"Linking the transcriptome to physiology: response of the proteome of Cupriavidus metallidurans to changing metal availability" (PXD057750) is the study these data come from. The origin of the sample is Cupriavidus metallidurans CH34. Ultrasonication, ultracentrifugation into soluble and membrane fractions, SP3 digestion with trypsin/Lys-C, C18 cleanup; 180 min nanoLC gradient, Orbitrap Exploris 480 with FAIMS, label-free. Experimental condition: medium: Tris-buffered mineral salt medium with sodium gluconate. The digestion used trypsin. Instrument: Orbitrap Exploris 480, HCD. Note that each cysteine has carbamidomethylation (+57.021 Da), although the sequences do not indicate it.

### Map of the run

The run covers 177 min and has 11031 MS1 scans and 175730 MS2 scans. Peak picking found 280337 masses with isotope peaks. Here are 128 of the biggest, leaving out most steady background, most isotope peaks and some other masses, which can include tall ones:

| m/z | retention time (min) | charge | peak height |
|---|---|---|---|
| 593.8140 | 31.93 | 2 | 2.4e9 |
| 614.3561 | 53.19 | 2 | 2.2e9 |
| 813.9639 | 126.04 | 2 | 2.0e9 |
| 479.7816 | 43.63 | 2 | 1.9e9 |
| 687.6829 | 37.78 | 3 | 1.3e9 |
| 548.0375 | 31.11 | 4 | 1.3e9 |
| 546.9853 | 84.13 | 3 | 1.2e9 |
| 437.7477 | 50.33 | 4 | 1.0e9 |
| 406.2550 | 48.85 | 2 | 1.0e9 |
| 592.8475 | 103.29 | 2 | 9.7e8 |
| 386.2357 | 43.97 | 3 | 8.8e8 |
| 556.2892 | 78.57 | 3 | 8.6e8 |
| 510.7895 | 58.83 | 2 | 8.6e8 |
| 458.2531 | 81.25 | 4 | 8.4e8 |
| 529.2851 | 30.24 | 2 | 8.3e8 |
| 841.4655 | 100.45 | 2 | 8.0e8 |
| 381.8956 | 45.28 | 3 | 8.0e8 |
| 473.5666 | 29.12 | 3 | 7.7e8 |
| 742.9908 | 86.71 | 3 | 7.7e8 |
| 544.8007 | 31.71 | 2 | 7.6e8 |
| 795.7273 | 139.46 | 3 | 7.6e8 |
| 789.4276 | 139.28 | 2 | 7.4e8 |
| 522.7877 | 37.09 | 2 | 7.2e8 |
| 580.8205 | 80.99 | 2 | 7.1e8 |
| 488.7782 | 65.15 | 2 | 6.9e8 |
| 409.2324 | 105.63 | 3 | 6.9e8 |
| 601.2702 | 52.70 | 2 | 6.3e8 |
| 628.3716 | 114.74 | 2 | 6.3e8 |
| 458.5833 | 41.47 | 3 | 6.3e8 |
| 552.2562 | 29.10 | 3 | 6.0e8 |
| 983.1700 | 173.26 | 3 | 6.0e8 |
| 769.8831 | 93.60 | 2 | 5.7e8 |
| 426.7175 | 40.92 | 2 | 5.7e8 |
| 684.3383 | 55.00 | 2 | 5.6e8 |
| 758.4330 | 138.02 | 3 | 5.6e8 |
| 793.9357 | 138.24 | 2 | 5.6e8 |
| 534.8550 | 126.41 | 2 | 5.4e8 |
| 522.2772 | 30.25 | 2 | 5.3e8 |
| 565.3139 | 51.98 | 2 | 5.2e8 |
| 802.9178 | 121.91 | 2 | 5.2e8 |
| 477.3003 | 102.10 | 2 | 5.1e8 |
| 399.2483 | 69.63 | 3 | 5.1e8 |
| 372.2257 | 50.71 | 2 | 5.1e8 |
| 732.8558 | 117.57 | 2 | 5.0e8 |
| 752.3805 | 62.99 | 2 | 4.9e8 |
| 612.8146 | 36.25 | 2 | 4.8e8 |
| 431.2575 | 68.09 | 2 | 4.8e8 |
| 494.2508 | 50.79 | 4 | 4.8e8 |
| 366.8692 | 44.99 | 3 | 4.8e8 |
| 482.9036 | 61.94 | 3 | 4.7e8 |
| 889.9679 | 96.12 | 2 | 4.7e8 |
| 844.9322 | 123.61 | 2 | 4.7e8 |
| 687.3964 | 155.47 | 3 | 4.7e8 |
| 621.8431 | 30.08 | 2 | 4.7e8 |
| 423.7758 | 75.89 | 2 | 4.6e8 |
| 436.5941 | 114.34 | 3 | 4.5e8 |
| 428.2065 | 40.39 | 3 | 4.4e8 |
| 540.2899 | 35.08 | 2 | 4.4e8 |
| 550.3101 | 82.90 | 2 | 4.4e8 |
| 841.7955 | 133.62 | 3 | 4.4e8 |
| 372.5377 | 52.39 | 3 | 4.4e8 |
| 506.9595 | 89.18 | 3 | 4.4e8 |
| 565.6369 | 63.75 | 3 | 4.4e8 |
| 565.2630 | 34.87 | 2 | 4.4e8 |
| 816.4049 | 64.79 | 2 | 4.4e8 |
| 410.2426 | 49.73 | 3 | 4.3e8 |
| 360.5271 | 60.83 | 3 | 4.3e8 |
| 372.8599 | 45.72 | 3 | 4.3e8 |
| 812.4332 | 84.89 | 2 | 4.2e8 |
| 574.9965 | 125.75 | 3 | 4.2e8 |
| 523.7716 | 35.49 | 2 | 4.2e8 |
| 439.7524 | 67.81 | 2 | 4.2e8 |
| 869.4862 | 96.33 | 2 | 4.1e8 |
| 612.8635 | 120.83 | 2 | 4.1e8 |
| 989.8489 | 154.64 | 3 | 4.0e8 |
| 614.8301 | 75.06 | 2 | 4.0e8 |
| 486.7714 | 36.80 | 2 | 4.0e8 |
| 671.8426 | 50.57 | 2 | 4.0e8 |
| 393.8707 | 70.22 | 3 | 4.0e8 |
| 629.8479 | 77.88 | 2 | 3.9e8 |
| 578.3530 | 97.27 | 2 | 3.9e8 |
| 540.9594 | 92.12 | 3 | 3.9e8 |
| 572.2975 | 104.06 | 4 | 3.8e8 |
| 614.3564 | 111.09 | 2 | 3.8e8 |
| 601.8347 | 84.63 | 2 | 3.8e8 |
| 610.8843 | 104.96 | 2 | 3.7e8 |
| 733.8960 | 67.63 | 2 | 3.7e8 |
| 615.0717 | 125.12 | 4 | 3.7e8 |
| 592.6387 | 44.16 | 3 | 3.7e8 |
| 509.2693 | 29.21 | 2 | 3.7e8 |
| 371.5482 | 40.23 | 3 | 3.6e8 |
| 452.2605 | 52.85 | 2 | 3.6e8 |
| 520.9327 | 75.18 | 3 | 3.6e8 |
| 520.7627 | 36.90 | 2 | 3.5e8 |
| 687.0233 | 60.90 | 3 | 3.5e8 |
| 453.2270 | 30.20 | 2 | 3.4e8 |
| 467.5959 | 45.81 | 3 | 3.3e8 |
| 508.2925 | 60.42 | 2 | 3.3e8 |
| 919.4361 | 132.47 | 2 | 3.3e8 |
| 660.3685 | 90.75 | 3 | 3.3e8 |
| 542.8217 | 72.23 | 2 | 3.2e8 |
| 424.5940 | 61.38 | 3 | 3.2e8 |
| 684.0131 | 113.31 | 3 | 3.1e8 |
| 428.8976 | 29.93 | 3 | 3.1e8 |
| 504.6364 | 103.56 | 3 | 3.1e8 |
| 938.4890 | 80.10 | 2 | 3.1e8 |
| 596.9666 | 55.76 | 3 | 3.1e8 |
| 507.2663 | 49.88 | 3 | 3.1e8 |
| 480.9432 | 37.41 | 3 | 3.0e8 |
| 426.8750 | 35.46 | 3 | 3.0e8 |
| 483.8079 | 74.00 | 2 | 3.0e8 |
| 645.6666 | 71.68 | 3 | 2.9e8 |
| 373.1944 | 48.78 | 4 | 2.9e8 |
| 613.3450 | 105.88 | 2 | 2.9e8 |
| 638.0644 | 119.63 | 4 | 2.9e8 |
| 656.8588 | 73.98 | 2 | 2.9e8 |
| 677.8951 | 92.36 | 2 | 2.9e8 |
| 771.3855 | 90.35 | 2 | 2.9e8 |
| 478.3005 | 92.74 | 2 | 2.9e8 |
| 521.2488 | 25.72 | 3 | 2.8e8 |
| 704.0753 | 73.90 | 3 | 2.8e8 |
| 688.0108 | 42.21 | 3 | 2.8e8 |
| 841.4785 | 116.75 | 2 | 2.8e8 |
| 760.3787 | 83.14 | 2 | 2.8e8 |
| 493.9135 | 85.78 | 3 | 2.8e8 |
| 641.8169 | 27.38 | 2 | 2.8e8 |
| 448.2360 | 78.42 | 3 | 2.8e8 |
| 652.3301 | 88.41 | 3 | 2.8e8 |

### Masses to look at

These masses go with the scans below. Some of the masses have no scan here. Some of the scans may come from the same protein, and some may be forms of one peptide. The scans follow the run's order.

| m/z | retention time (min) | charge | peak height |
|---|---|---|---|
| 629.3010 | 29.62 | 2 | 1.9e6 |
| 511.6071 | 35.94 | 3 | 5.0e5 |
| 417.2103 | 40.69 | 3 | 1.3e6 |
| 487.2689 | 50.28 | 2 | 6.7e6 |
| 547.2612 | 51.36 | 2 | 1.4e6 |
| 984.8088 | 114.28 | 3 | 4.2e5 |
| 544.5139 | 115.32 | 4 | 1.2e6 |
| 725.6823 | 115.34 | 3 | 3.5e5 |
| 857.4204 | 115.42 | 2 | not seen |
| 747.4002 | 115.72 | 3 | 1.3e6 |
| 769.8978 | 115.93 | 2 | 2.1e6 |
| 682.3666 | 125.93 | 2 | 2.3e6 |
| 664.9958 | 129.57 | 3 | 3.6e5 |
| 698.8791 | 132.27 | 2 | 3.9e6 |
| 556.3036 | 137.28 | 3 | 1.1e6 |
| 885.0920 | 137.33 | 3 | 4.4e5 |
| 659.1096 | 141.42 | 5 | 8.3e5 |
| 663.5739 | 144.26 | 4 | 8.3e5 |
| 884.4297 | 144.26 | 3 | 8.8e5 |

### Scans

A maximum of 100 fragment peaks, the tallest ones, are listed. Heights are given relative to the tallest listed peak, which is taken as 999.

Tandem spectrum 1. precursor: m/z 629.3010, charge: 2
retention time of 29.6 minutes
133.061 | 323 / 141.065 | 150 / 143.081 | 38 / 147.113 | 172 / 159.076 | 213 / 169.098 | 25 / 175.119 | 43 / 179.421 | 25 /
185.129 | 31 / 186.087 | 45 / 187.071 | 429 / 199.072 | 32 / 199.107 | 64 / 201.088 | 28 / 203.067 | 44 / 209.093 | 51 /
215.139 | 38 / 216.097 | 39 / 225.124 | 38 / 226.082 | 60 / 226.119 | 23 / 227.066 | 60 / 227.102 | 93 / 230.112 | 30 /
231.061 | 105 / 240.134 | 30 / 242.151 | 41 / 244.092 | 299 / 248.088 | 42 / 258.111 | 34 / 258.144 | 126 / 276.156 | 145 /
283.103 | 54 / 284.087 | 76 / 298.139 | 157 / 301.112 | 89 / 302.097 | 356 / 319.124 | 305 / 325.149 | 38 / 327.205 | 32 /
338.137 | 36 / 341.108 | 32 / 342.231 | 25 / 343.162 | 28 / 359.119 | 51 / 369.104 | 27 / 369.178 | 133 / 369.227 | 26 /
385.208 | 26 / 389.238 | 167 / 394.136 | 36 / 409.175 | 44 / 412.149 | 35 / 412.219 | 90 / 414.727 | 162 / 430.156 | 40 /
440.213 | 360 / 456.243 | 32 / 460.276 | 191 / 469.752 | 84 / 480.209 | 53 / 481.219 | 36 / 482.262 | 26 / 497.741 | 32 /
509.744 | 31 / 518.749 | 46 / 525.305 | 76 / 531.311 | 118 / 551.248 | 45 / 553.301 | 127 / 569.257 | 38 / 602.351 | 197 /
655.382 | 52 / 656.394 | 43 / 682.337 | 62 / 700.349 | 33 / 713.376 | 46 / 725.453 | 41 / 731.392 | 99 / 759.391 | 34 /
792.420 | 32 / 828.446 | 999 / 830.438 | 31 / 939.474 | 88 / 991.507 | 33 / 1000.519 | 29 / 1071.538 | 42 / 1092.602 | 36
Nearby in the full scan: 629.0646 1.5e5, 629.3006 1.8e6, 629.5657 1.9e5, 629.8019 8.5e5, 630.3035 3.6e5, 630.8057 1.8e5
What each peak is: y_1 +K (147.113); y_2 +E (276.156); y_3 +I (389.238); y_4 +A (460.276); y_5 +A (531.311); y_6 +A (602.351); y_7 +E (731.392); y_8 +P (828.446); y_8^2+ (414.727); y_10 +DQ (1071.538); b_2 +AD (187.071); b_3 +D (302.097); b_4 +Q (430.156); y_2-H2O (258.144); y_7-H2O (713.376); y_9-NH3 (939.474); y_9-H2O^2+ (469.752); b_3-H2O (284.087); b_4-H2O (412.149); a_2 (159.076); int(AA) (143.081); int(AI) (185.129); int(PE-CO) (199.107); int(EA) (201.088); int(DD-CO) (203.067); int(PE-H2O) (209.093); int(DQ-CO) (216.097); int(QP) (226.119); int(PE) (227.102); int(DD) (231.061); int(DQ) (244.092); int(PEA) (298.139); int(AAAI) (327.205); int(EAAA) (343.162); int(DDQ) (359.119); int(PEAA) (369.178); int(AAIE) (385.208); int(PEAAA) (440.213); int(PEAAAI) (553.301)
Potential peptides: {"ADDQPEAAAIEK": 0.99}

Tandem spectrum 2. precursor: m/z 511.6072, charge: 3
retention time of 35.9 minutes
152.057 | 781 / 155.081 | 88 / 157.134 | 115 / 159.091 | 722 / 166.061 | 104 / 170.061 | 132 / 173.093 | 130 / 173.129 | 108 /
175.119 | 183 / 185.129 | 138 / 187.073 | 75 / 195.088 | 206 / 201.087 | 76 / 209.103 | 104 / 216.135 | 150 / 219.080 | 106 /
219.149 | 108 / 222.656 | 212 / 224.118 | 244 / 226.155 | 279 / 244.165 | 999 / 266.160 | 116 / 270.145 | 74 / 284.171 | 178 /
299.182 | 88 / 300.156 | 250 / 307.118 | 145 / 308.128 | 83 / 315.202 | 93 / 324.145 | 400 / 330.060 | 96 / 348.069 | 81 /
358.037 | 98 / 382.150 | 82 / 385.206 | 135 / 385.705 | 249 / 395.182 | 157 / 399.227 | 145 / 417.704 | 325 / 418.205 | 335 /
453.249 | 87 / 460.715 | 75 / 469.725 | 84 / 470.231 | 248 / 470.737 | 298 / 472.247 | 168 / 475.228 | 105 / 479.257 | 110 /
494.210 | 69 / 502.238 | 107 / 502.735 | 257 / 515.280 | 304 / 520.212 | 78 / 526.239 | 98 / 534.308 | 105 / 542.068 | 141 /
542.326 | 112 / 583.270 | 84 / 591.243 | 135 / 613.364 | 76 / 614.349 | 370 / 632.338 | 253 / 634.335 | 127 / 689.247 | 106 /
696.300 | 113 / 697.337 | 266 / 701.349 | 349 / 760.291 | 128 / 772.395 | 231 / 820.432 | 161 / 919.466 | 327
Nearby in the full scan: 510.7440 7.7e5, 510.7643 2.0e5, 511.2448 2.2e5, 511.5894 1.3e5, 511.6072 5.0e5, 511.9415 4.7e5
What each peak is: y_2 +HK (284.171); y_4 +ST (472.247); y_6 +TQ (701.349); y_7 +A (772.395); y_8 +F (919.466); b_2 +SK (216.135); b_5 +DAL (515.280); b_6 +V (614.349); y_2-H2O (266.160)
Potential peptides: {"SKDALVFATQSTHK": 0.99}

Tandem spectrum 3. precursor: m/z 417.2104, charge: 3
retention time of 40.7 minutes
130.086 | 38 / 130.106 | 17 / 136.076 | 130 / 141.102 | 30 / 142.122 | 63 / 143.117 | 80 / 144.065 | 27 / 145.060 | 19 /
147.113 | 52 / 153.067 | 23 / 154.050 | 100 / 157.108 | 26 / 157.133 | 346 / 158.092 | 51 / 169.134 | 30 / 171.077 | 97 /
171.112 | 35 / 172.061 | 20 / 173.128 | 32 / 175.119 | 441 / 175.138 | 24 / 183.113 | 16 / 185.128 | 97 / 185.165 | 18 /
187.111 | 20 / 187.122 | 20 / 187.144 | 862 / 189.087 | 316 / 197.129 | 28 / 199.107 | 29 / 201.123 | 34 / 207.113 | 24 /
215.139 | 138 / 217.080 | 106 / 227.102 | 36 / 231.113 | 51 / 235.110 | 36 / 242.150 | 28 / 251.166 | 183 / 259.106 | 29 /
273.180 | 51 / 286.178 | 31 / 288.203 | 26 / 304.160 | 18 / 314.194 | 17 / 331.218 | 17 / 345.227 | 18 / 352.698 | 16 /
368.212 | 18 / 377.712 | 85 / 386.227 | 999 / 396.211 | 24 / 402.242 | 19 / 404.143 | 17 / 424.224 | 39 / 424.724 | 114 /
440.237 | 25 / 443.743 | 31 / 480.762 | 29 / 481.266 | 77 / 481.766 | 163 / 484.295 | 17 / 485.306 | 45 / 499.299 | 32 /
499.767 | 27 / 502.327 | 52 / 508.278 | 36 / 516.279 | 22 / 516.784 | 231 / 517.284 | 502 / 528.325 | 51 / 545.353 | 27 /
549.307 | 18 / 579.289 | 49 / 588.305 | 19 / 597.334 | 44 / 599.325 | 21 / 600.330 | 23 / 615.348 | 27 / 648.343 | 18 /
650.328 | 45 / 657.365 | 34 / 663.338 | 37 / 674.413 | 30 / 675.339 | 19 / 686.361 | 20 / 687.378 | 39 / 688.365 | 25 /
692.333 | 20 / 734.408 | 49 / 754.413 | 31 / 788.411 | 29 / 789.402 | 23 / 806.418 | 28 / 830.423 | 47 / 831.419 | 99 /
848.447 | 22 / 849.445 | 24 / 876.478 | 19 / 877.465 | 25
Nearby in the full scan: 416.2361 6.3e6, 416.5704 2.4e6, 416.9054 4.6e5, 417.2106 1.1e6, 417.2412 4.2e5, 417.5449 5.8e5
What each peak is: y_1 +R (175.119); y_2 +R (331.218); y_4 +TI (545.353); y_4^2+ (273.180); y_6^2+ +PE (386.227); y_7^2+ +D (443.743); y_8^2+ +F (517.284); b_2 +SE (217.080); y_1-H2O (157.108); y_1-NH3 (158.092); y_2-NH3 (314.194); y_4-NH3 (528.325); y_5-NH3 (657.365); y_6-NH3 (754.413); y_6-NH3^2+ (377.712); y_8-H2O^2+ (508.278); a_2 (189.087); int(PETIR) (597.334)
Potential peptides: {"SEFDPETIRR": 0.99}

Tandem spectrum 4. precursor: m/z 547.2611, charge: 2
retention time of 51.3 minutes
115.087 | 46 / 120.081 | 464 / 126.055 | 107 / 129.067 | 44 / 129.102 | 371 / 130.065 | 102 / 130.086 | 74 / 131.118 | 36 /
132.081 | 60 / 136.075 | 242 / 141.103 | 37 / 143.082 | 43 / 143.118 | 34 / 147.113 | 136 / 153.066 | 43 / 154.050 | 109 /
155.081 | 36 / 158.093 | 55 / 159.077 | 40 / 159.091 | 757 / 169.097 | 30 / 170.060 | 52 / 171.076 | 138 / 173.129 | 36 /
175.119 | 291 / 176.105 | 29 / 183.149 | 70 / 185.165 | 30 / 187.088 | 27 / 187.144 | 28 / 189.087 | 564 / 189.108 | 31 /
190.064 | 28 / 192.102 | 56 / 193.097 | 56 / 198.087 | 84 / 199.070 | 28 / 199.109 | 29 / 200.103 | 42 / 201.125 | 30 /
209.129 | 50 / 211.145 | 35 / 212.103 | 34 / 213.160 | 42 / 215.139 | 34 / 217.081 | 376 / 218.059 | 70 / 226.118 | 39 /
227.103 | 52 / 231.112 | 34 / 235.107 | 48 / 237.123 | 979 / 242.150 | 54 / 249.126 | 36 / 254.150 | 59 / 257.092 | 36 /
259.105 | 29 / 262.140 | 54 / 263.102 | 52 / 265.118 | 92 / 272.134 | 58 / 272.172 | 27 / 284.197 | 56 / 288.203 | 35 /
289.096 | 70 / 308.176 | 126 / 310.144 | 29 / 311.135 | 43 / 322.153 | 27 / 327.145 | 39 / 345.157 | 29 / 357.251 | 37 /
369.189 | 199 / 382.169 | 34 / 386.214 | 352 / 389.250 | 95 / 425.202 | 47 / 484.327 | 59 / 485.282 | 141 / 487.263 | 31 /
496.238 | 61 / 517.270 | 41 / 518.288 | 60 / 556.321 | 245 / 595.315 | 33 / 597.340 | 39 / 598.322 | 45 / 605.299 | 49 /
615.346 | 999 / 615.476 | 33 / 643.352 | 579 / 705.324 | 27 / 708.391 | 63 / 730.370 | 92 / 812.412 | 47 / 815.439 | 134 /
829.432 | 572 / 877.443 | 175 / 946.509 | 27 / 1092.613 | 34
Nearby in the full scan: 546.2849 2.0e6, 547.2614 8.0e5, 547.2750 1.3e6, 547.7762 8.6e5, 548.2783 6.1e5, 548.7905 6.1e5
Relative to scan 3, the neutral mass is about 156.10 Da lighter. The peaks in common include scan 3's b_2 and y_1. Moved by the same mass, divided by the ion's charge: scan 3's y_4 to 389.250 (y_3 here), y_6^2+ to 308.176 (y_5^2+ here).
What each peak is: y_1 +R (175.119); y_2 +I (288.203); y_3 +T (389.250); y_4 +E (518.288); y_5 +P (615.346); y_5^2+ (308.176); y_6 +D (730.370); y_7 +F (877.443); b_2 +SE (217.081); y_1-NH3 (158.093); y_5-H2O (597.340); y_5-NH3 (598.322); b_2-H2O (199.070); a_2 (189.087); F immonium (120.081)
Potential peptides: {"SEFDPETIR": 0.99}

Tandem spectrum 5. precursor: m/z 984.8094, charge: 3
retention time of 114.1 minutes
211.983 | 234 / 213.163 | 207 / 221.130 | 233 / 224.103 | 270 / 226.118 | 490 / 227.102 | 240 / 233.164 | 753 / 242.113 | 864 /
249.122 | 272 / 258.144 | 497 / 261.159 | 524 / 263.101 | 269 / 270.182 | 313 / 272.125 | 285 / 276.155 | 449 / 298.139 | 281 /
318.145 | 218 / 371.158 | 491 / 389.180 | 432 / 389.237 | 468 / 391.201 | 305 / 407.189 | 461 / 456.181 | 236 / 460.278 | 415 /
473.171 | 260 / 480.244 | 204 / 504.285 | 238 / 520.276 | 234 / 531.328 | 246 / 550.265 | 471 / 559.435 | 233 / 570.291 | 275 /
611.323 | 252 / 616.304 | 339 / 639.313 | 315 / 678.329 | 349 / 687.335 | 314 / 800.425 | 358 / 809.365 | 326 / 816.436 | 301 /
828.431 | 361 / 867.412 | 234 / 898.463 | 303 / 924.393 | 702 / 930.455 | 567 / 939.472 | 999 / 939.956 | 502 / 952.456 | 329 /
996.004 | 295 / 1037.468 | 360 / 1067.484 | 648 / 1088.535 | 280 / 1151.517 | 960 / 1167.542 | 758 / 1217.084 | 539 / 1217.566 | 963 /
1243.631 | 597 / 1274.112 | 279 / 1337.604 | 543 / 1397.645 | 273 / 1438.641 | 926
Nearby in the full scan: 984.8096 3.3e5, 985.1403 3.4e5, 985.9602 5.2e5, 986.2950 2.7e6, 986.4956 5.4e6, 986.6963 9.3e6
Relative to scan 1, the neutral mass is about 1694.82 Da heavier. Shared peaks include scan 1's y_2, y_3, y_4 and y_8.
What each peak is: y_2 +EK (276.155); y_3 +I (389.237); y_4 +A (460.278); y_8 (828.431); y_17^2+ (952.456); y_19^2+ +DD (1067.484); y_21^2+ +SI (1167.542); y_22^2+ +V (1217.084); b_4 (407.189); b_5 +I (520.276); y_2-H2O (258.144); y_9-NH3 (939.472); b_3-H2O (242.113); b_4-H2O (389.180); int(EAA) (272.125); int(PEA) (298.139)
Potential peptides: {"ASTFIVSIDDDEFVRADDQPEAAAIEK": 0.90}

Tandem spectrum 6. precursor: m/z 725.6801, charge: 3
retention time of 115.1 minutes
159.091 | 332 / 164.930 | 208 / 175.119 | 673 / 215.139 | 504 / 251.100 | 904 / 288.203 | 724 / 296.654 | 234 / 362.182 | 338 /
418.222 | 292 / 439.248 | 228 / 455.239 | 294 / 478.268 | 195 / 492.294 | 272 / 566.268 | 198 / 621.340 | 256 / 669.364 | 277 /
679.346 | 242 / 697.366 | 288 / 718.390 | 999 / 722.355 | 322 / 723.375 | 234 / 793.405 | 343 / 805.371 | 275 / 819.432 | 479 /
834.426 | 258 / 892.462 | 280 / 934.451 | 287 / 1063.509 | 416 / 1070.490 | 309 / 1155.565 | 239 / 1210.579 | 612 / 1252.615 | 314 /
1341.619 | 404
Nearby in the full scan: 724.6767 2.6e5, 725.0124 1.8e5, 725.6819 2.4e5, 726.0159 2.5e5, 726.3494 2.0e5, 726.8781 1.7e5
What each peak is: y_1 +R (175.119); y_4 +FVA (492.294); y_5 +E (621.340); y_6 +P (718.390); y_7 +T (819.432); y_8 +D (934.451); y_9 +E (1063.509); y_10 +F (1210.579); y_11 +M (1341.619); b_6 (697.366); b_7 +H (834.426); b_3-H2O (362.182); b_5-H2O (566.268); a_2 (215.139); int(LHGF) (455.239)
Potential peptides: {"ELHGFIHMFEDTPEFVAR": 0.99}
Another precursor seems to contribute: DYNEALVHQIVVAYQANAR/3 at m/z 725.37, with y_6 (722.355); b_7 (805.371); y_8 (892.462); b_9 (1070.490)

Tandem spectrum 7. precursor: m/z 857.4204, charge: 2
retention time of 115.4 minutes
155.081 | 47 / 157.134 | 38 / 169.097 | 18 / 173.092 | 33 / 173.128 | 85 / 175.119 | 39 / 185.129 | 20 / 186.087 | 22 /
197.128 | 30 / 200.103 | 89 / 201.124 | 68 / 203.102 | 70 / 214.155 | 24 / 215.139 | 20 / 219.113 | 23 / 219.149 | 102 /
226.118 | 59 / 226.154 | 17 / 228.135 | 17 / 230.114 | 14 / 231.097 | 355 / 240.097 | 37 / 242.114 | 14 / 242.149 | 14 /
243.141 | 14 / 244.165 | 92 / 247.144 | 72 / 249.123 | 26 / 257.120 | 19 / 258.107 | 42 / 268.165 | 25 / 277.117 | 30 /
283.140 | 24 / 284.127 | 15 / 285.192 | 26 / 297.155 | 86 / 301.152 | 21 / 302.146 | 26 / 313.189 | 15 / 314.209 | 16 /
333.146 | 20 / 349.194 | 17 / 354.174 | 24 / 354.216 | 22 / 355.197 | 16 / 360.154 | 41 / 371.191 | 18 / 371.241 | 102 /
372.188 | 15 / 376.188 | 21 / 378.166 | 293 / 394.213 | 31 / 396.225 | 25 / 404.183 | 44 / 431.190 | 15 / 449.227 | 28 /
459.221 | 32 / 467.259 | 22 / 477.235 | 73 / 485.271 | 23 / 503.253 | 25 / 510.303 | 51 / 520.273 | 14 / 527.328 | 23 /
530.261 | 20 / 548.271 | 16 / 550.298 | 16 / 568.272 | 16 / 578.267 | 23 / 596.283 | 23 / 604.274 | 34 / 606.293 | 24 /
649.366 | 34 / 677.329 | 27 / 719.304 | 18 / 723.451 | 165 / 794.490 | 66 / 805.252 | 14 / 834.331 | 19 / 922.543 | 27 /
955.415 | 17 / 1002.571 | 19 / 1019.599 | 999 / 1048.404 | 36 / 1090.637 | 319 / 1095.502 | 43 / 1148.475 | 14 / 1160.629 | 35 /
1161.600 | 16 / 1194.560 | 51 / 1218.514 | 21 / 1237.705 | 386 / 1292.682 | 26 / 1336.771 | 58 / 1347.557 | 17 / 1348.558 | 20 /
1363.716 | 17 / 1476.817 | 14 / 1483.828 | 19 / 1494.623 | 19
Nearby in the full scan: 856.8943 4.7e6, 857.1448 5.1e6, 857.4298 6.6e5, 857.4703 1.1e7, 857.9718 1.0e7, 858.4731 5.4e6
What each peak is: y_1 +R (175.119); y_4 +EFV (550.298); y_9 (1095.502); y_10 +V (1194.560); b_5 (520.273); b_3-H2O (242.114)
Potential peptides: {"ASTFIVSIDDDEFVR": 0.85}

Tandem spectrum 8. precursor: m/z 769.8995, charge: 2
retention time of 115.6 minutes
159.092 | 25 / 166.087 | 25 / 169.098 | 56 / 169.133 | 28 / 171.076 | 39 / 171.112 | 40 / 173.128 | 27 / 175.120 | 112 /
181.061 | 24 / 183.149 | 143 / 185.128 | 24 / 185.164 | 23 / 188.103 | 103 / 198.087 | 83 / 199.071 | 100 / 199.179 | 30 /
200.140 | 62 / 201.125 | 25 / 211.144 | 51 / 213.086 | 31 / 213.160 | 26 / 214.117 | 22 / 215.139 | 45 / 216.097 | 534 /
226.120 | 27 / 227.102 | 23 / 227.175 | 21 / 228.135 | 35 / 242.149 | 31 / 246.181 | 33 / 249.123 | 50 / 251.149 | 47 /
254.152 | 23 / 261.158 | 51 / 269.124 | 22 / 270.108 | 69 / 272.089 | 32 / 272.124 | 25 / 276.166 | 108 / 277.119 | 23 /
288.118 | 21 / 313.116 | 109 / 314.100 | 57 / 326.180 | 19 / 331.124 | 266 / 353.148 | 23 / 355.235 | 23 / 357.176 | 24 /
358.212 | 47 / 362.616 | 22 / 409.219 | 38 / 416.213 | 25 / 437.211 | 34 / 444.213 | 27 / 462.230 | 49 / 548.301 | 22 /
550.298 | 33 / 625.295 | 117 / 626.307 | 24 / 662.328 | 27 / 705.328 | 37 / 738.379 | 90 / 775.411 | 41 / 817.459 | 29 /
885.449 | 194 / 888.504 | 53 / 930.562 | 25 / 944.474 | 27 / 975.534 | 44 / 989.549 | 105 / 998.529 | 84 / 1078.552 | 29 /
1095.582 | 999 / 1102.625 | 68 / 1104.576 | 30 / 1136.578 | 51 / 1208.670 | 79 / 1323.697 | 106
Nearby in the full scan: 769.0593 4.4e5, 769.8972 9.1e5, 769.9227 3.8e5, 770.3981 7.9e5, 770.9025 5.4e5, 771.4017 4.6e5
What each peak is: y_1 +R (175.120); y_2 +T (276.166); y_4 +GE (462.230); y_5 +Y (625.295); y_6 +L (738.379); y_7 +F (885.449); y_8 +I (998.529); y_9 +P (1095.582); y_9^2+ (548.301); y_10 +L (1208.670); y_11 +D (1323.697); b_2 +NT (216.097); b_3 +D (331.124); b_4 +L (444.213); y_9-NH3 (1078.552); b_2-H2O (198.087); b_2-NH3 (199.071); b_3-H2O (313.116); b_3-NH3 (314.100); a_2 (188.103); a_4 (416.213); int(LP-CO) (183.149); int(LP) (211.144); int(IF) (261.158); int(GET-H2O) (270.108); int(GET) (288.118); int(PIF) (358.212)
Potential peptides: {"NTDLPIFLYGETR": 0.99}

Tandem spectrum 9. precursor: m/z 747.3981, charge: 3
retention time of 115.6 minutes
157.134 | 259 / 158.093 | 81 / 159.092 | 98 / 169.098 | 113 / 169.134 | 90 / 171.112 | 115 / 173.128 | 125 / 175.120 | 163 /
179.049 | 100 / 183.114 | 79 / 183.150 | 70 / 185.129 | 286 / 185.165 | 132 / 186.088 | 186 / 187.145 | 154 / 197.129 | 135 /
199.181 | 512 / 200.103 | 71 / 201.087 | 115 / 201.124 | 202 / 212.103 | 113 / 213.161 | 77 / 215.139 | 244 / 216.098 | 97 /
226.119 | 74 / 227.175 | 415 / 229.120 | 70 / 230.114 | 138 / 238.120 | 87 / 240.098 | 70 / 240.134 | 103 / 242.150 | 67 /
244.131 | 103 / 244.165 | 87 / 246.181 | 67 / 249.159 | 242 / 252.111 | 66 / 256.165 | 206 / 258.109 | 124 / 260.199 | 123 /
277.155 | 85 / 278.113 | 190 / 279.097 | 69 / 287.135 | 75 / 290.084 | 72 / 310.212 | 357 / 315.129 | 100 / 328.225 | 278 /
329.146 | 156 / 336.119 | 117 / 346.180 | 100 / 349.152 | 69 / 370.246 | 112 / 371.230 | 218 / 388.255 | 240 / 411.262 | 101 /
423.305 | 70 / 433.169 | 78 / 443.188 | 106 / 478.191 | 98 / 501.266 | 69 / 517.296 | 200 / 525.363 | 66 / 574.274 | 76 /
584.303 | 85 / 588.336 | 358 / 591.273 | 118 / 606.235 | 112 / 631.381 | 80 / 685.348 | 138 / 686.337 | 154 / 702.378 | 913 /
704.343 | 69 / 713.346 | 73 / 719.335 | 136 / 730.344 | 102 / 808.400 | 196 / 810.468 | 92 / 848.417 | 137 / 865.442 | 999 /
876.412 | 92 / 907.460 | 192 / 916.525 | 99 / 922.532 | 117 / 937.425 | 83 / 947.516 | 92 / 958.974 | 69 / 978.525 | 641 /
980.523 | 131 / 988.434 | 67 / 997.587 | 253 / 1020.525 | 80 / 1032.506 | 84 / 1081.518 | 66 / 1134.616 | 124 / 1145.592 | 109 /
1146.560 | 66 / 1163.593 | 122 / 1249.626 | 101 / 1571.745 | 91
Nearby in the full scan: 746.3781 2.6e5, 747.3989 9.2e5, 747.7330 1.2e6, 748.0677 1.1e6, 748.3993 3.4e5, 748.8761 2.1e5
What each peak is: y_2 +IK (260.199); y_3 +Q (388.255); y_4 +E (517.296); y_5 +A (588.336); y_6 +N (702.378); y_7 +Y (865.442); y_8 +L (978.525); y_10 +GV (1134.616); b_2 +IL (227.175); b_3 +T (328.225); b_11 (1163.593); y_3-H2O (370.246); y_3-NH3 (371.230); y_6-NH3 (685.348); y_7-NH3 (848.417); b_3-H2O (310.212); b_8-H2O (810.468); b_11-H2O (1145.592); b_11-NH3 (1146.560); a_2 (199.181); int(QG-CO) (158.093); int(VL-CO) (185.165); int(QG) (186.088); int(LT-CO) (187.145); int(LT-H2O) (197.129); int(AE) (201.087); int(TQ-H2O) (212.103); int(VL) (213.161); int(LT) (215.139); int(TQ) (230.114); int(EQ-H2O) (240.098); int(QI) (242.150); int(LY-CO) (249.159); int(EQ) (258.109); int(LY) (277.155); int(YN) (278.113); int(YD) (279.097); int(TQG) (287.135); int(NAE) (315.129); int(AEQ) (329.146); int(YDG) (336.119); int(YNA) (349.152); int(NAEQ) (443.188); int(YNAE) (478.191)
Potential peptides: {"ILTITQGTYDGVLYNAEQIK": 0.99}

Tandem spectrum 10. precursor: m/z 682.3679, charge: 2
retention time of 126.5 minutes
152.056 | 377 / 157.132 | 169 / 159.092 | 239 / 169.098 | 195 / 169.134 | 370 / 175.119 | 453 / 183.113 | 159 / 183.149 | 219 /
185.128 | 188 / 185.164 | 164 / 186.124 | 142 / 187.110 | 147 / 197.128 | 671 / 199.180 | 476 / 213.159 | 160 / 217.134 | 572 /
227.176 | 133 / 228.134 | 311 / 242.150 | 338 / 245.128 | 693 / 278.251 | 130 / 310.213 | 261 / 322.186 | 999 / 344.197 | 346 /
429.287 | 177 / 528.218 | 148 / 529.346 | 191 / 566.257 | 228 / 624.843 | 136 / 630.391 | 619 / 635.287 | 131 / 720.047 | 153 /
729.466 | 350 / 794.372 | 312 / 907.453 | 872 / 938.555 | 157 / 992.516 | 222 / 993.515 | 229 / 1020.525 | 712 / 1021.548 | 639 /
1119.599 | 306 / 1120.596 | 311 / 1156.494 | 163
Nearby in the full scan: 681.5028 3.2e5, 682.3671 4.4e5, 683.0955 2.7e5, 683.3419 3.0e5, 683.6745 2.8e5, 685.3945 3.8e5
What each peak is: y_1 +R (175.119); y_2 +F (322.186); y_4 +ED (566.257); y_6 +ID (794.372); y_7 +I (907.453); y_8 +I (1020.525); y_9 +V (1119.599); b_2 +FP (245.128); b_3 +V (344.197); a_2 (217.134); int(PVI) (310.213); y_9 M+1 (1120.596)
Potential peptides: {"FPVIIIDEDFR": 0.99}

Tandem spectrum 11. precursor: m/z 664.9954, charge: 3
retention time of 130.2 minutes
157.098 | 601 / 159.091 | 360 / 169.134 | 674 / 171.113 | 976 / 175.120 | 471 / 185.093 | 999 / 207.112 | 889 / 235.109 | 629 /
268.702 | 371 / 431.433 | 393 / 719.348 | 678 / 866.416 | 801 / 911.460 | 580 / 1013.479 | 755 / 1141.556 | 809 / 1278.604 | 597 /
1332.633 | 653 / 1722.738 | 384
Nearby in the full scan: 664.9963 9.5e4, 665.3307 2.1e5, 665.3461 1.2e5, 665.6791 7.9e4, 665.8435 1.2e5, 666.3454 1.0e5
What each peak is: y_1 +R (175.120); y_6 (719.348); y_7 +F (866.416); y_8 +F (1013.479); y_9 +Q (1141.556); y_10 +H (1278.604); b_2 +SP (185.093); a_2 (157.098)
Potential peptides: {"SPVGQVFHQFFGENMLR": 0.90}

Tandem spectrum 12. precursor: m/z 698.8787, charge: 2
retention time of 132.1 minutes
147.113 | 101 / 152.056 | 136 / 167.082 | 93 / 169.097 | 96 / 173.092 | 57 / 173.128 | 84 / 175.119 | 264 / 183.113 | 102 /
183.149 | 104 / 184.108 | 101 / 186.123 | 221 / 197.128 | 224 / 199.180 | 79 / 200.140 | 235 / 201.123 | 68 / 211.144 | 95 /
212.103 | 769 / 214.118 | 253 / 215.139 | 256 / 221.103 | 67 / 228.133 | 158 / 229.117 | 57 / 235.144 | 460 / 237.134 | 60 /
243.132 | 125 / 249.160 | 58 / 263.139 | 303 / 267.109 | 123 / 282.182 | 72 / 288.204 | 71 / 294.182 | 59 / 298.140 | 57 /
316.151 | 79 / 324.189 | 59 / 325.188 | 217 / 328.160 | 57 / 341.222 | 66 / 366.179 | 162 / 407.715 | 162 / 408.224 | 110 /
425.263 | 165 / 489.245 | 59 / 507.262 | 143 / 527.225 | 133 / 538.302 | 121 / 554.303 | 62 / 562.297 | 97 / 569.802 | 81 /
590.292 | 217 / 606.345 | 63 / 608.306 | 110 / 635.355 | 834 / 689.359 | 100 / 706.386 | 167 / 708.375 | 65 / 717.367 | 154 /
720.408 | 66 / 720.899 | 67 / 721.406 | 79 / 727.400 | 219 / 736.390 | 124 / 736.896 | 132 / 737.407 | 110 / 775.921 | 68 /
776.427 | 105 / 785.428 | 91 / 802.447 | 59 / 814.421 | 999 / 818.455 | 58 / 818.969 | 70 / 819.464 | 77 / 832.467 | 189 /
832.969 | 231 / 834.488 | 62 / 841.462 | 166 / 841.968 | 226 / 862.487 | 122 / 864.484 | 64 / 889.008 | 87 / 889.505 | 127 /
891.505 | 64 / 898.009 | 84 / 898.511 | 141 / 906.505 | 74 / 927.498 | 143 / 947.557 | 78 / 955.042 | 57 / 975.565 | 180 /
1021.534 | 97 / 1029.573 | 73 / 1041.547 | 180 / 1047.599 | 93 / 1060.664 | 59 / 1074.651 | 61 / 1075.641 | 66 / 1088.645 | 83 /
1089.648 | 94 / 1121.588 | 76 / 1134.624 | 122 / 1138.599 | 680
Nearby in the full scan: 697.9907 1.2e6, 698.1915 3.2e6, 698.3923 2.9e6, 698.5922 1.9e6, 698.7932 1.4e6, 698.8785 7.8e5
What each peak is: y_1 +K (147.113); y_2 +F (294.182); y_4 +PF (538.302); y_5 +P (635.355); y_6 +A (706.386); y_8 +SL (906.505); y_9 +D (1021.534); y_10 +L (1134.624); b_2 +VY (263.139); y_6-NH3 (689.359); y_7-NH3 (802.447); a_2 (235.144)
Potential peptides: {"VYLDSLAPPFFK": 0.99}
Another precursor seems to contribute: EIVEHVIARPPTEPLLLNVNIPNLPYEHIR/5 at m/z 697.99, with y_1 (175.119); b_2 (243.132); y_2 (288.204); y_3 (425.263); y_4 (554.303); b_5 (608.306); y_5 (717.367); y_6 (814.421); y_7 (927.498); y_8 (1041.547); b_9 (1047.599); y_9 (1138.599)

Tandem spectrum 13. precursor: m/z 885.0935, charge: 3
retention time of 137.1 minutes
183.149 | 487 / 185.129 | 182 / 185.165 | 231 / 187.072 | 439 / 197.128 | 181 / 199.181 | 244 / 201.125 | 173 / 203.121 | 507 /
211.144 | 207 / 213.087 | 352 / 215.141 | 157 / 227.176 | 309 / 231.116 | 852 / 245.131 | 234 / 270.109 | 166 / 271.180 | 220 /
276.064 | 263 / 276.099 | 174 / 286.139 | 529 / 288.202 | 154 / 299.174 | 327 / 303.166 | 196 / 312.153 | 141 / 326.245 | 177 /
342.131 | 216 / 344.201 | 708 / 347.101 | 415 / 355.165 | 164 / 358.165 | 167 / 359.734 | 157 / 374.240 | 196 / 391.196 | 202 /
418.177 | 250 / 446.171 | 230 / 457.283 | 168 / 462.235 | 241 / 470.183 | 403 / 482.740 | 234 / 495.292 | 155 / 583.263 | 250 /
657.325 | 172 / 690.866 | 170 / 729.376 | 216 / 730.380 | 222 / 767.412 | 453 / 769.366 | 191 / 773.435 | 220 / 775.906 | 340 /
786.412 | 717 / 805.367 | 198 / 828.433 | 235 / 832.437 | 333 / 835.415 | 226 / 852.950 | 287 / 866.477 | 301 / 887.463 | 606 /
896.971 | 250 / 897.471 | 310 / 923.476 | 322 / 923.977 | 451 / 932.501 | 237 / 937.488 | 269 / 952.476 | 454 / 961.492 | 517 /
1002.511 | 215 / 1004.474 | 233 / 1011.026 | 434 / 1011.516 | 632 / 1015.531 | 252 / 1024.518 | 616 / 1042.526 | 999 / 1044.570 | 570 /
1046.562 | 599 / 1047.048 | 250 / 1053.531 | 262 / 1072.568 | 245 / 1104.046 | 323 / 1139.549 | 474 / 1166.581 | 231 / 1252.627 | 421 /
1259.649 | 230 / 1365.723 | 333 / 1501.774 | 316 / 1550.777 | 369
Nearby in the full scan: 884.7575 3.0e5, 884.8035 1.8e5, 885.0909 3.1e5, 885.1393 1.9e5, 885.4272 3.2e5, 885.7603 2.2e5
What each peak is: y_3 +SER (391.196); y_4 +A (462.235); y_7 +PVA (729.376); y_8 +G (786.412); y_9 +T (887.463); y_10 +H (1024.518); y_11 +D (1139.549); y_12 +L (1252.627); y_13 +L (1365.723); y_15 +GQ (1550.777); y_15^2+ (775.906); y_16^2+ +L (832.437); y_17^2+ +E (896.971); y_18^2+ +E (961.492); y_19^2+ +V (1011.026); y_21^2+ +N[+0.9840]A (1104.046); b_2 +AD (187.072); b_3 +V (286.139); b_4 +C (446.171); y_18-H2O^2+ (952.476); y_19-NH3^2+ (1002.511); a_4 (418.177); int(LGQ) (299.174); int(CN[+0.9840]A) (347.101); int(VEE) (358.165); y_7 M+1 (730.380); y_17^2+ M+1 (897.471)
Potential peptides: {"ADVCN[+0.9840]AVEELGQLLDHTGPVAASER isolated at M+1": 0.85, "ADVCNAVEELGQLLDHTGPVAASER isolated at M+2": 0.05}
Deamidation and a 13C precursor both add about 1 Da.

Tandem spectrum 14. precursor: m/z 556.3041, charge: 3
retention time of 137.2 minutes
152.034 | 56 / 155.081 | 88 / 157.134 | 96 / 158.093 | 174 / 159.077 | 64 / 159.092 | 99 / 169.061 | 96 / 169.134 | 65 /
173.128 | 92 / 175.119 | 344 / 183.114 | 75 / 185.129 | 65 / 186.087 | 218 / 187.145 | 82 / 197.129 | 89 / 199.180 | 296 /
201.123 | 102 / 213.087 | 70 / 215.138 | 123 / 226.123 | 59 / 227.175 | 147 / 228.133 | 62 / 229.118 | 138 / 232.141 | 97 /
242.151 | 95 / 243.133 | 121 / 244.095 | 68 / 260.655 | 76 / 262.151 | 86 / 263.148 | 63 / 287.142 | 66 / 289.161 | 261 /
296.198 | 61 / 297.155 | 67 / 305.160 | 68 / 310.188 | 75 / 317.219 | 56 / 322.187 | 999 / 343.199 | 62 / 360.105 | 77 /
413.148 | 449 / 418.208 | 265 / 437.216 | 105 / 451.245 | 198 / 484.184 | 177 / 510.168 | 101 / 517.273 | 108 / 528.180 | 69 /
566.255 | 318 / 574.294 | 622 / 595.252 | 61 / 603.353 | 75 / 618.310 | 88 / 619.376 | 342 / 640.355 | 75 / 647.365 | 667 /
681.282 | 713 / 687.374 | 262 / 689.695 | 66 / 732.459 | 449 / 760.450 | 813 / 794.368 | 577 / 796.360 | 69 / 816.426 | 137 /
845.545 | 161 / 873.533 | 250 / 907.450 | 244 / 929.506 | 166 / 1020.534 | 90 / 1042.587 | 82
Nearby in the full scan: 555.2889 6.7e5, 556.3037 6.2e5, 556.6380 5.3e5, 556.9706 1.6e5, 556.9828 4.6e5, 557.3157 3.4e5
Against scan 10, the neutral mass is about 303.17 Da heavier. Shared peaks include that scan's y_1, y_2, y_4, y_6, y_7 and y_8. Shifted by that mass: that scan's b_3 to 647.365 (b_5 here).
What each peak is: y_1 +R (175.119); y_2 +F (322.187); y_3 +D (437.216); y_4 +E (566.255); y_5 +D (681.282); y_6 +I (794.368); y_7 +I (907.450); y_8 +I (1020.534); b_3 +FRF (451.245); b_5 +PV (647.365); b_6 +I (760.450); b_7 +I (873.533); y_1-NH3 (158.093); y_2-NH3 (305.160); a_6 (732.459); int(PV-CO) (169.134); int(PV) (197.129); int(II-CO) (199.180); int(ID-CO) (201.123); int(II) (227.175); int(ID) (229.118); int(DED) (360.105)
Potential peptides: {"FRFPVIIIDEDFR": 0.99}

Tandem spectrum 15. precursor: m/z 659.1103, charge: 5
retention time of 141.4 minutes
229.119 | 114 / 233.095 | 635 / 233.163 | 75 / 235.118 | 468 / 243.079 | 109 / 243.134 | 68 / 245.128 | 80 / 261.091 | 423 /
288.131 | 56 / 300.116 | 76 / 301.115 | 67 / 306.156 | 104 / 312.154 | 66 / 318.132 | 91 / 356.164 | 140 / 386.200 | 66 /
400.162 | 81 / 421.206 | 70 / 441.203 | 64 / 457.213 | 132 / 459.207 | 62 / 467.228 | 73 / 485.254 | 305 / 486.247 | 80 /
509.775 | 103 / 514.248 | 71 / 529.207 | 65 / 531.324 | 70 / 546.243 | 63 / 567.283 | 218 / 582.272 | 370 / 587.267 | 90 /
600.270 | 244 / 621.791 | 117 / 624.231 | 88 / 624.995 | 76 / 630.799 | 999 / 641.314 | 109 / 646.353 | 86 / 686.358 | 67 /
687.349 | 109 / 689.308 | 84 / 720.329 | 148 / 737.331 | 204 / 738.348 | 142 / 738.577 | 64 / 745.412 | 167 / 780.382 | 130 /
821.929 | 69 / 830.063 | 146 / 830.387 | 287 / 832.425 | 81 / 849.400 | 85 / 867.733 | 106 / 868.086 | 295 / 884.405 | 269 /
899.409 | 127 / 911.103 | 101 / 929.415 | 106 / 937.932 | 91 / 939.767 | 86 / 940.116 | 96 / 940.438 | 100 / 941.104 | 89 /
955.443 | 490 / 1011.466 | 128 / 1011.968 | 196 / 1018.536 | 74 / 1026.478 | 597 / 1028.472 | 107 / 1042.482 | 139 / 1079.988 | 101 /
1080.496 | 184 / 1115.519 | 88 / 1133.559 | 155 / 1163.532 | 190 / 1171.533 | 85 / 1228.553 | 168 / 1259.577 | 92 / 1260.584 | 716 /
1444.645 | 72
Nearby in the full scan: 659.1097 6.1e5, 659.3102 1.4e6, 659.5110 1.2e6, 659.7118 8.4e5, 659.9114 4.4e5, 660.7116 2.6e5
What each peak is: y_3 +FYR (485.254); y_4 +D (600.270); y_5 +H (737.331); y_6 +F (884.405); y_7 +A (955.443); y_8 +A (1026.478); y_9 +H (1163.532); y_9^2+ (582.272); y_10 +P (1260.584); y_10^2+ (630.799); y_11^2+ +L (687.349); y_12^2+ +W (780.382); y_15^2+ +DEA (937.932); y_16^2+ +F (1011.466); y_17^2+ +H (1079.988); y_17^3+ (720.329); y_20^3+ +DTL (830.063); y_21^3+ +I (867.733); y_23^3+ +SE (939.767); b_2 +EM (261.091); b_10 (1133.559); y_10-H2O^2+ (621.791); y_15-NH3^2+ (929.415); b_2-H2O (243.079); b_3-H2O (356.164); b_4-H2O (457.213); b_10-H2O (1115.519); a_2 (233.095); int(ID) (229.119); int(PH) (235.118); int(EI) (243.134); int(PHA) (306.156); int(HFD) (400.162); int(EIDT) (459.207); int(HFDE) (529.207); y_16^2+ M+1 (1011.968); y_17^2+ M+1 (1080.496)
Potential peptides: {"EMLTSEIDTLHFDEAWLPHAAFHDFYR": 0.99}

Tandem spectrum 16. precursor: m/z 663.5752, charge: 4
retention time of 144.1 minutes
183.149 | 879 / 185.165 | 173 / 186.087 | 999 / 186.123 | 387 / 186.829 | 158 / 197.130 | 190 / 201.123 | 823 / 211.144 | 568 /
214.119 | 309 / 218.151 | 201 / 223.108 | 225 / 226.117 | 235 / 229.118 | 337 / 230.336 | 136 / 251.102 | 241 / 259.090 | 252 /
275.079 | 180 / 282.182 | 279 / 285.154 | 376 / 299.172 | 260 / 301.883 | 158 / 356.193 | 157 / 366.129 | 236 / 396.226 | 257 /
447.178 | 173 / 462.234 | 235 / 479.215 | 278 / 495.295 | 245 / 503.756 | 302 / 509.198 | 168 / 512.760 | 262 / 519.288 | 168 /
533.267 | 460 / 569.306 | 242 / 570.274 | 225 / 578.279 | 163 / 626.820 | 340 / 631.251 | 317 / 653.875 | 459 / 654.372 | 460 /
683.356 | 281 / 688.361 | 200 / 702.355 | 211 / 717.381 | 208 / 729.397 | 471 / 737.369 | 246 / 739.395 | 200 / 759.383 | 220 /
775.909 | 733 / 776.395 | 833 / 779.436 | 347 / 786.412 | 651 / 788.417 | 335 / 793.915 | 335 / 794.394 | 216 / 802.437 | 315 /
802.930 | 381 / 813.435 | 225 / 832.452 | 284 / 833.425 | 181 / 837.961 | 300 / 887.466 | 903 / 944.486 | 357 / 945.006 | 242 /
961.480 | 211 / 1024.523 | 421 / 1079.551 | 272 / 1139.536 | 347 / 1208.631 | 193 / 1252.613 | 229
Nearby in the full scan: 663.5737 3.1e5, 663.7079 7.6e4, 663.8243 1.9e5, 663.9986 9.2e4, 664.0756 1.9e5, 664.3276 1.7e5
What each peak is: y_4 (462.234); y_5 +A (533.267); y_7 +PV (729.397); y_8 +G (786.412); y_9 +T (887.466); y_10 +H (1024.523); y_10^2+ (512.760); y_11 +D (1139.536); y_11^2+ (570.274); y_12 +L (1252.613); y_12^2+ (626.820); y_13^2+ +L (683.356); y_15^2+ +GQ (775.909); y_16^2+ +L (832.452); y_18^2+ +EE (961.480); b_6 (631.251); y_4-NH3^2+ (223.108); y_7-H2O^2+ (356.193); y_10-H2O^2+ (503.756); int(NAV) (285.154); int(LGQ) (299.172)
Potential peptides: {"ADVCNAVEELGQLLDHTGPVAASER": 0.99}

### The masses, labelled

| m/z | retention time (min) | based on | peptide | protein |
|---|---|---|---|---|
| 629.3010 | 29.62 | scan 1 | ADDQPEAAAIEK | ldcC |
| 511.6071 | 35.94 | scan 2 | SKDALVFATQSTHK | ldcC |
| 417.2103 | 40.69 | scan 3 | SEFDPETIRR | ldcC |
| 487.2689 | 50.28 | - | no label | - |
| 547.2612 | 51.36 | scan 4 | SEFDPETIR | ldcC |
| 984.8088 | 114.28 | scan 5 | ASTFIVSIDDDEFVRADDQPEAAAIEK | ldcC |
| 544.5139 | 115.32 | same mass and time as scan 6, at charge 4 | ELHGFIHMFEDTPEFVAR | ldcC |
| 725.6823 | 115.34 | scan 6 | ELHGFIHMFEDTPEFVAR | ldcC |
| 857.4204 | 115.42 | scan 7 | ASTFIVSIDDDEFVR | ldcC |
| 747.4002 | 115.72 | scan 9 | ILTITQGTYDGVLYNAEQIK | ldcC |
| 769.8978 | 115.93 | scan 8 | NTDLPIFLYGETR | ldcC |
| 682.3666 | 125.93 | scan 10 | FPVIIIDEDFR | ldcC |
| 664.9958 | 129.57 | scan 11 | SPVGQVFHQFFGENMLR | ldcC |
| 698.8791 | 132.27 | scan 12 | VYLDSLAPPFFK | ldcC |
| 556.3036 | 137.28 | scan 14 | FRFPVIIIDEDFR | ldcC |
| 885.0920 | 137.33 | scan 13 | ADVCN[+0.9840]AVEELGQLLDHTGPVAASER isolated at M+1 | ldcC |
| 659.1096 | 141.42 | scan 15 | EMLTSEIDTLHFDEAWLPHAAFHDFYR | ldcC |
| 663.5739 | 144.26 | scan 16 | ADVCNAVEELGQLLDHTGPVAASER | ldcC |
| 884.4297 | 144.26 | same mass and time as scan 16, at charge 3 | ADVCNAVEELGQLLDHTGPVAASER | ldcC |

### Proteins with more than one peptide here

- Scans 1, 2, 3, 4, 5, 6, 7, 8, 9, 10, 11, 12, 13, 14, 15 and 16: 15 peptides of Arginine/lysine/ornithine decarboxylase (ldcC, Q1LJP9). These scans cover residues 3-15, 57-83, 95-107, 119-136, 144-155, 182-223, 299-308, 326-372 and 384-397 of its 754 residues.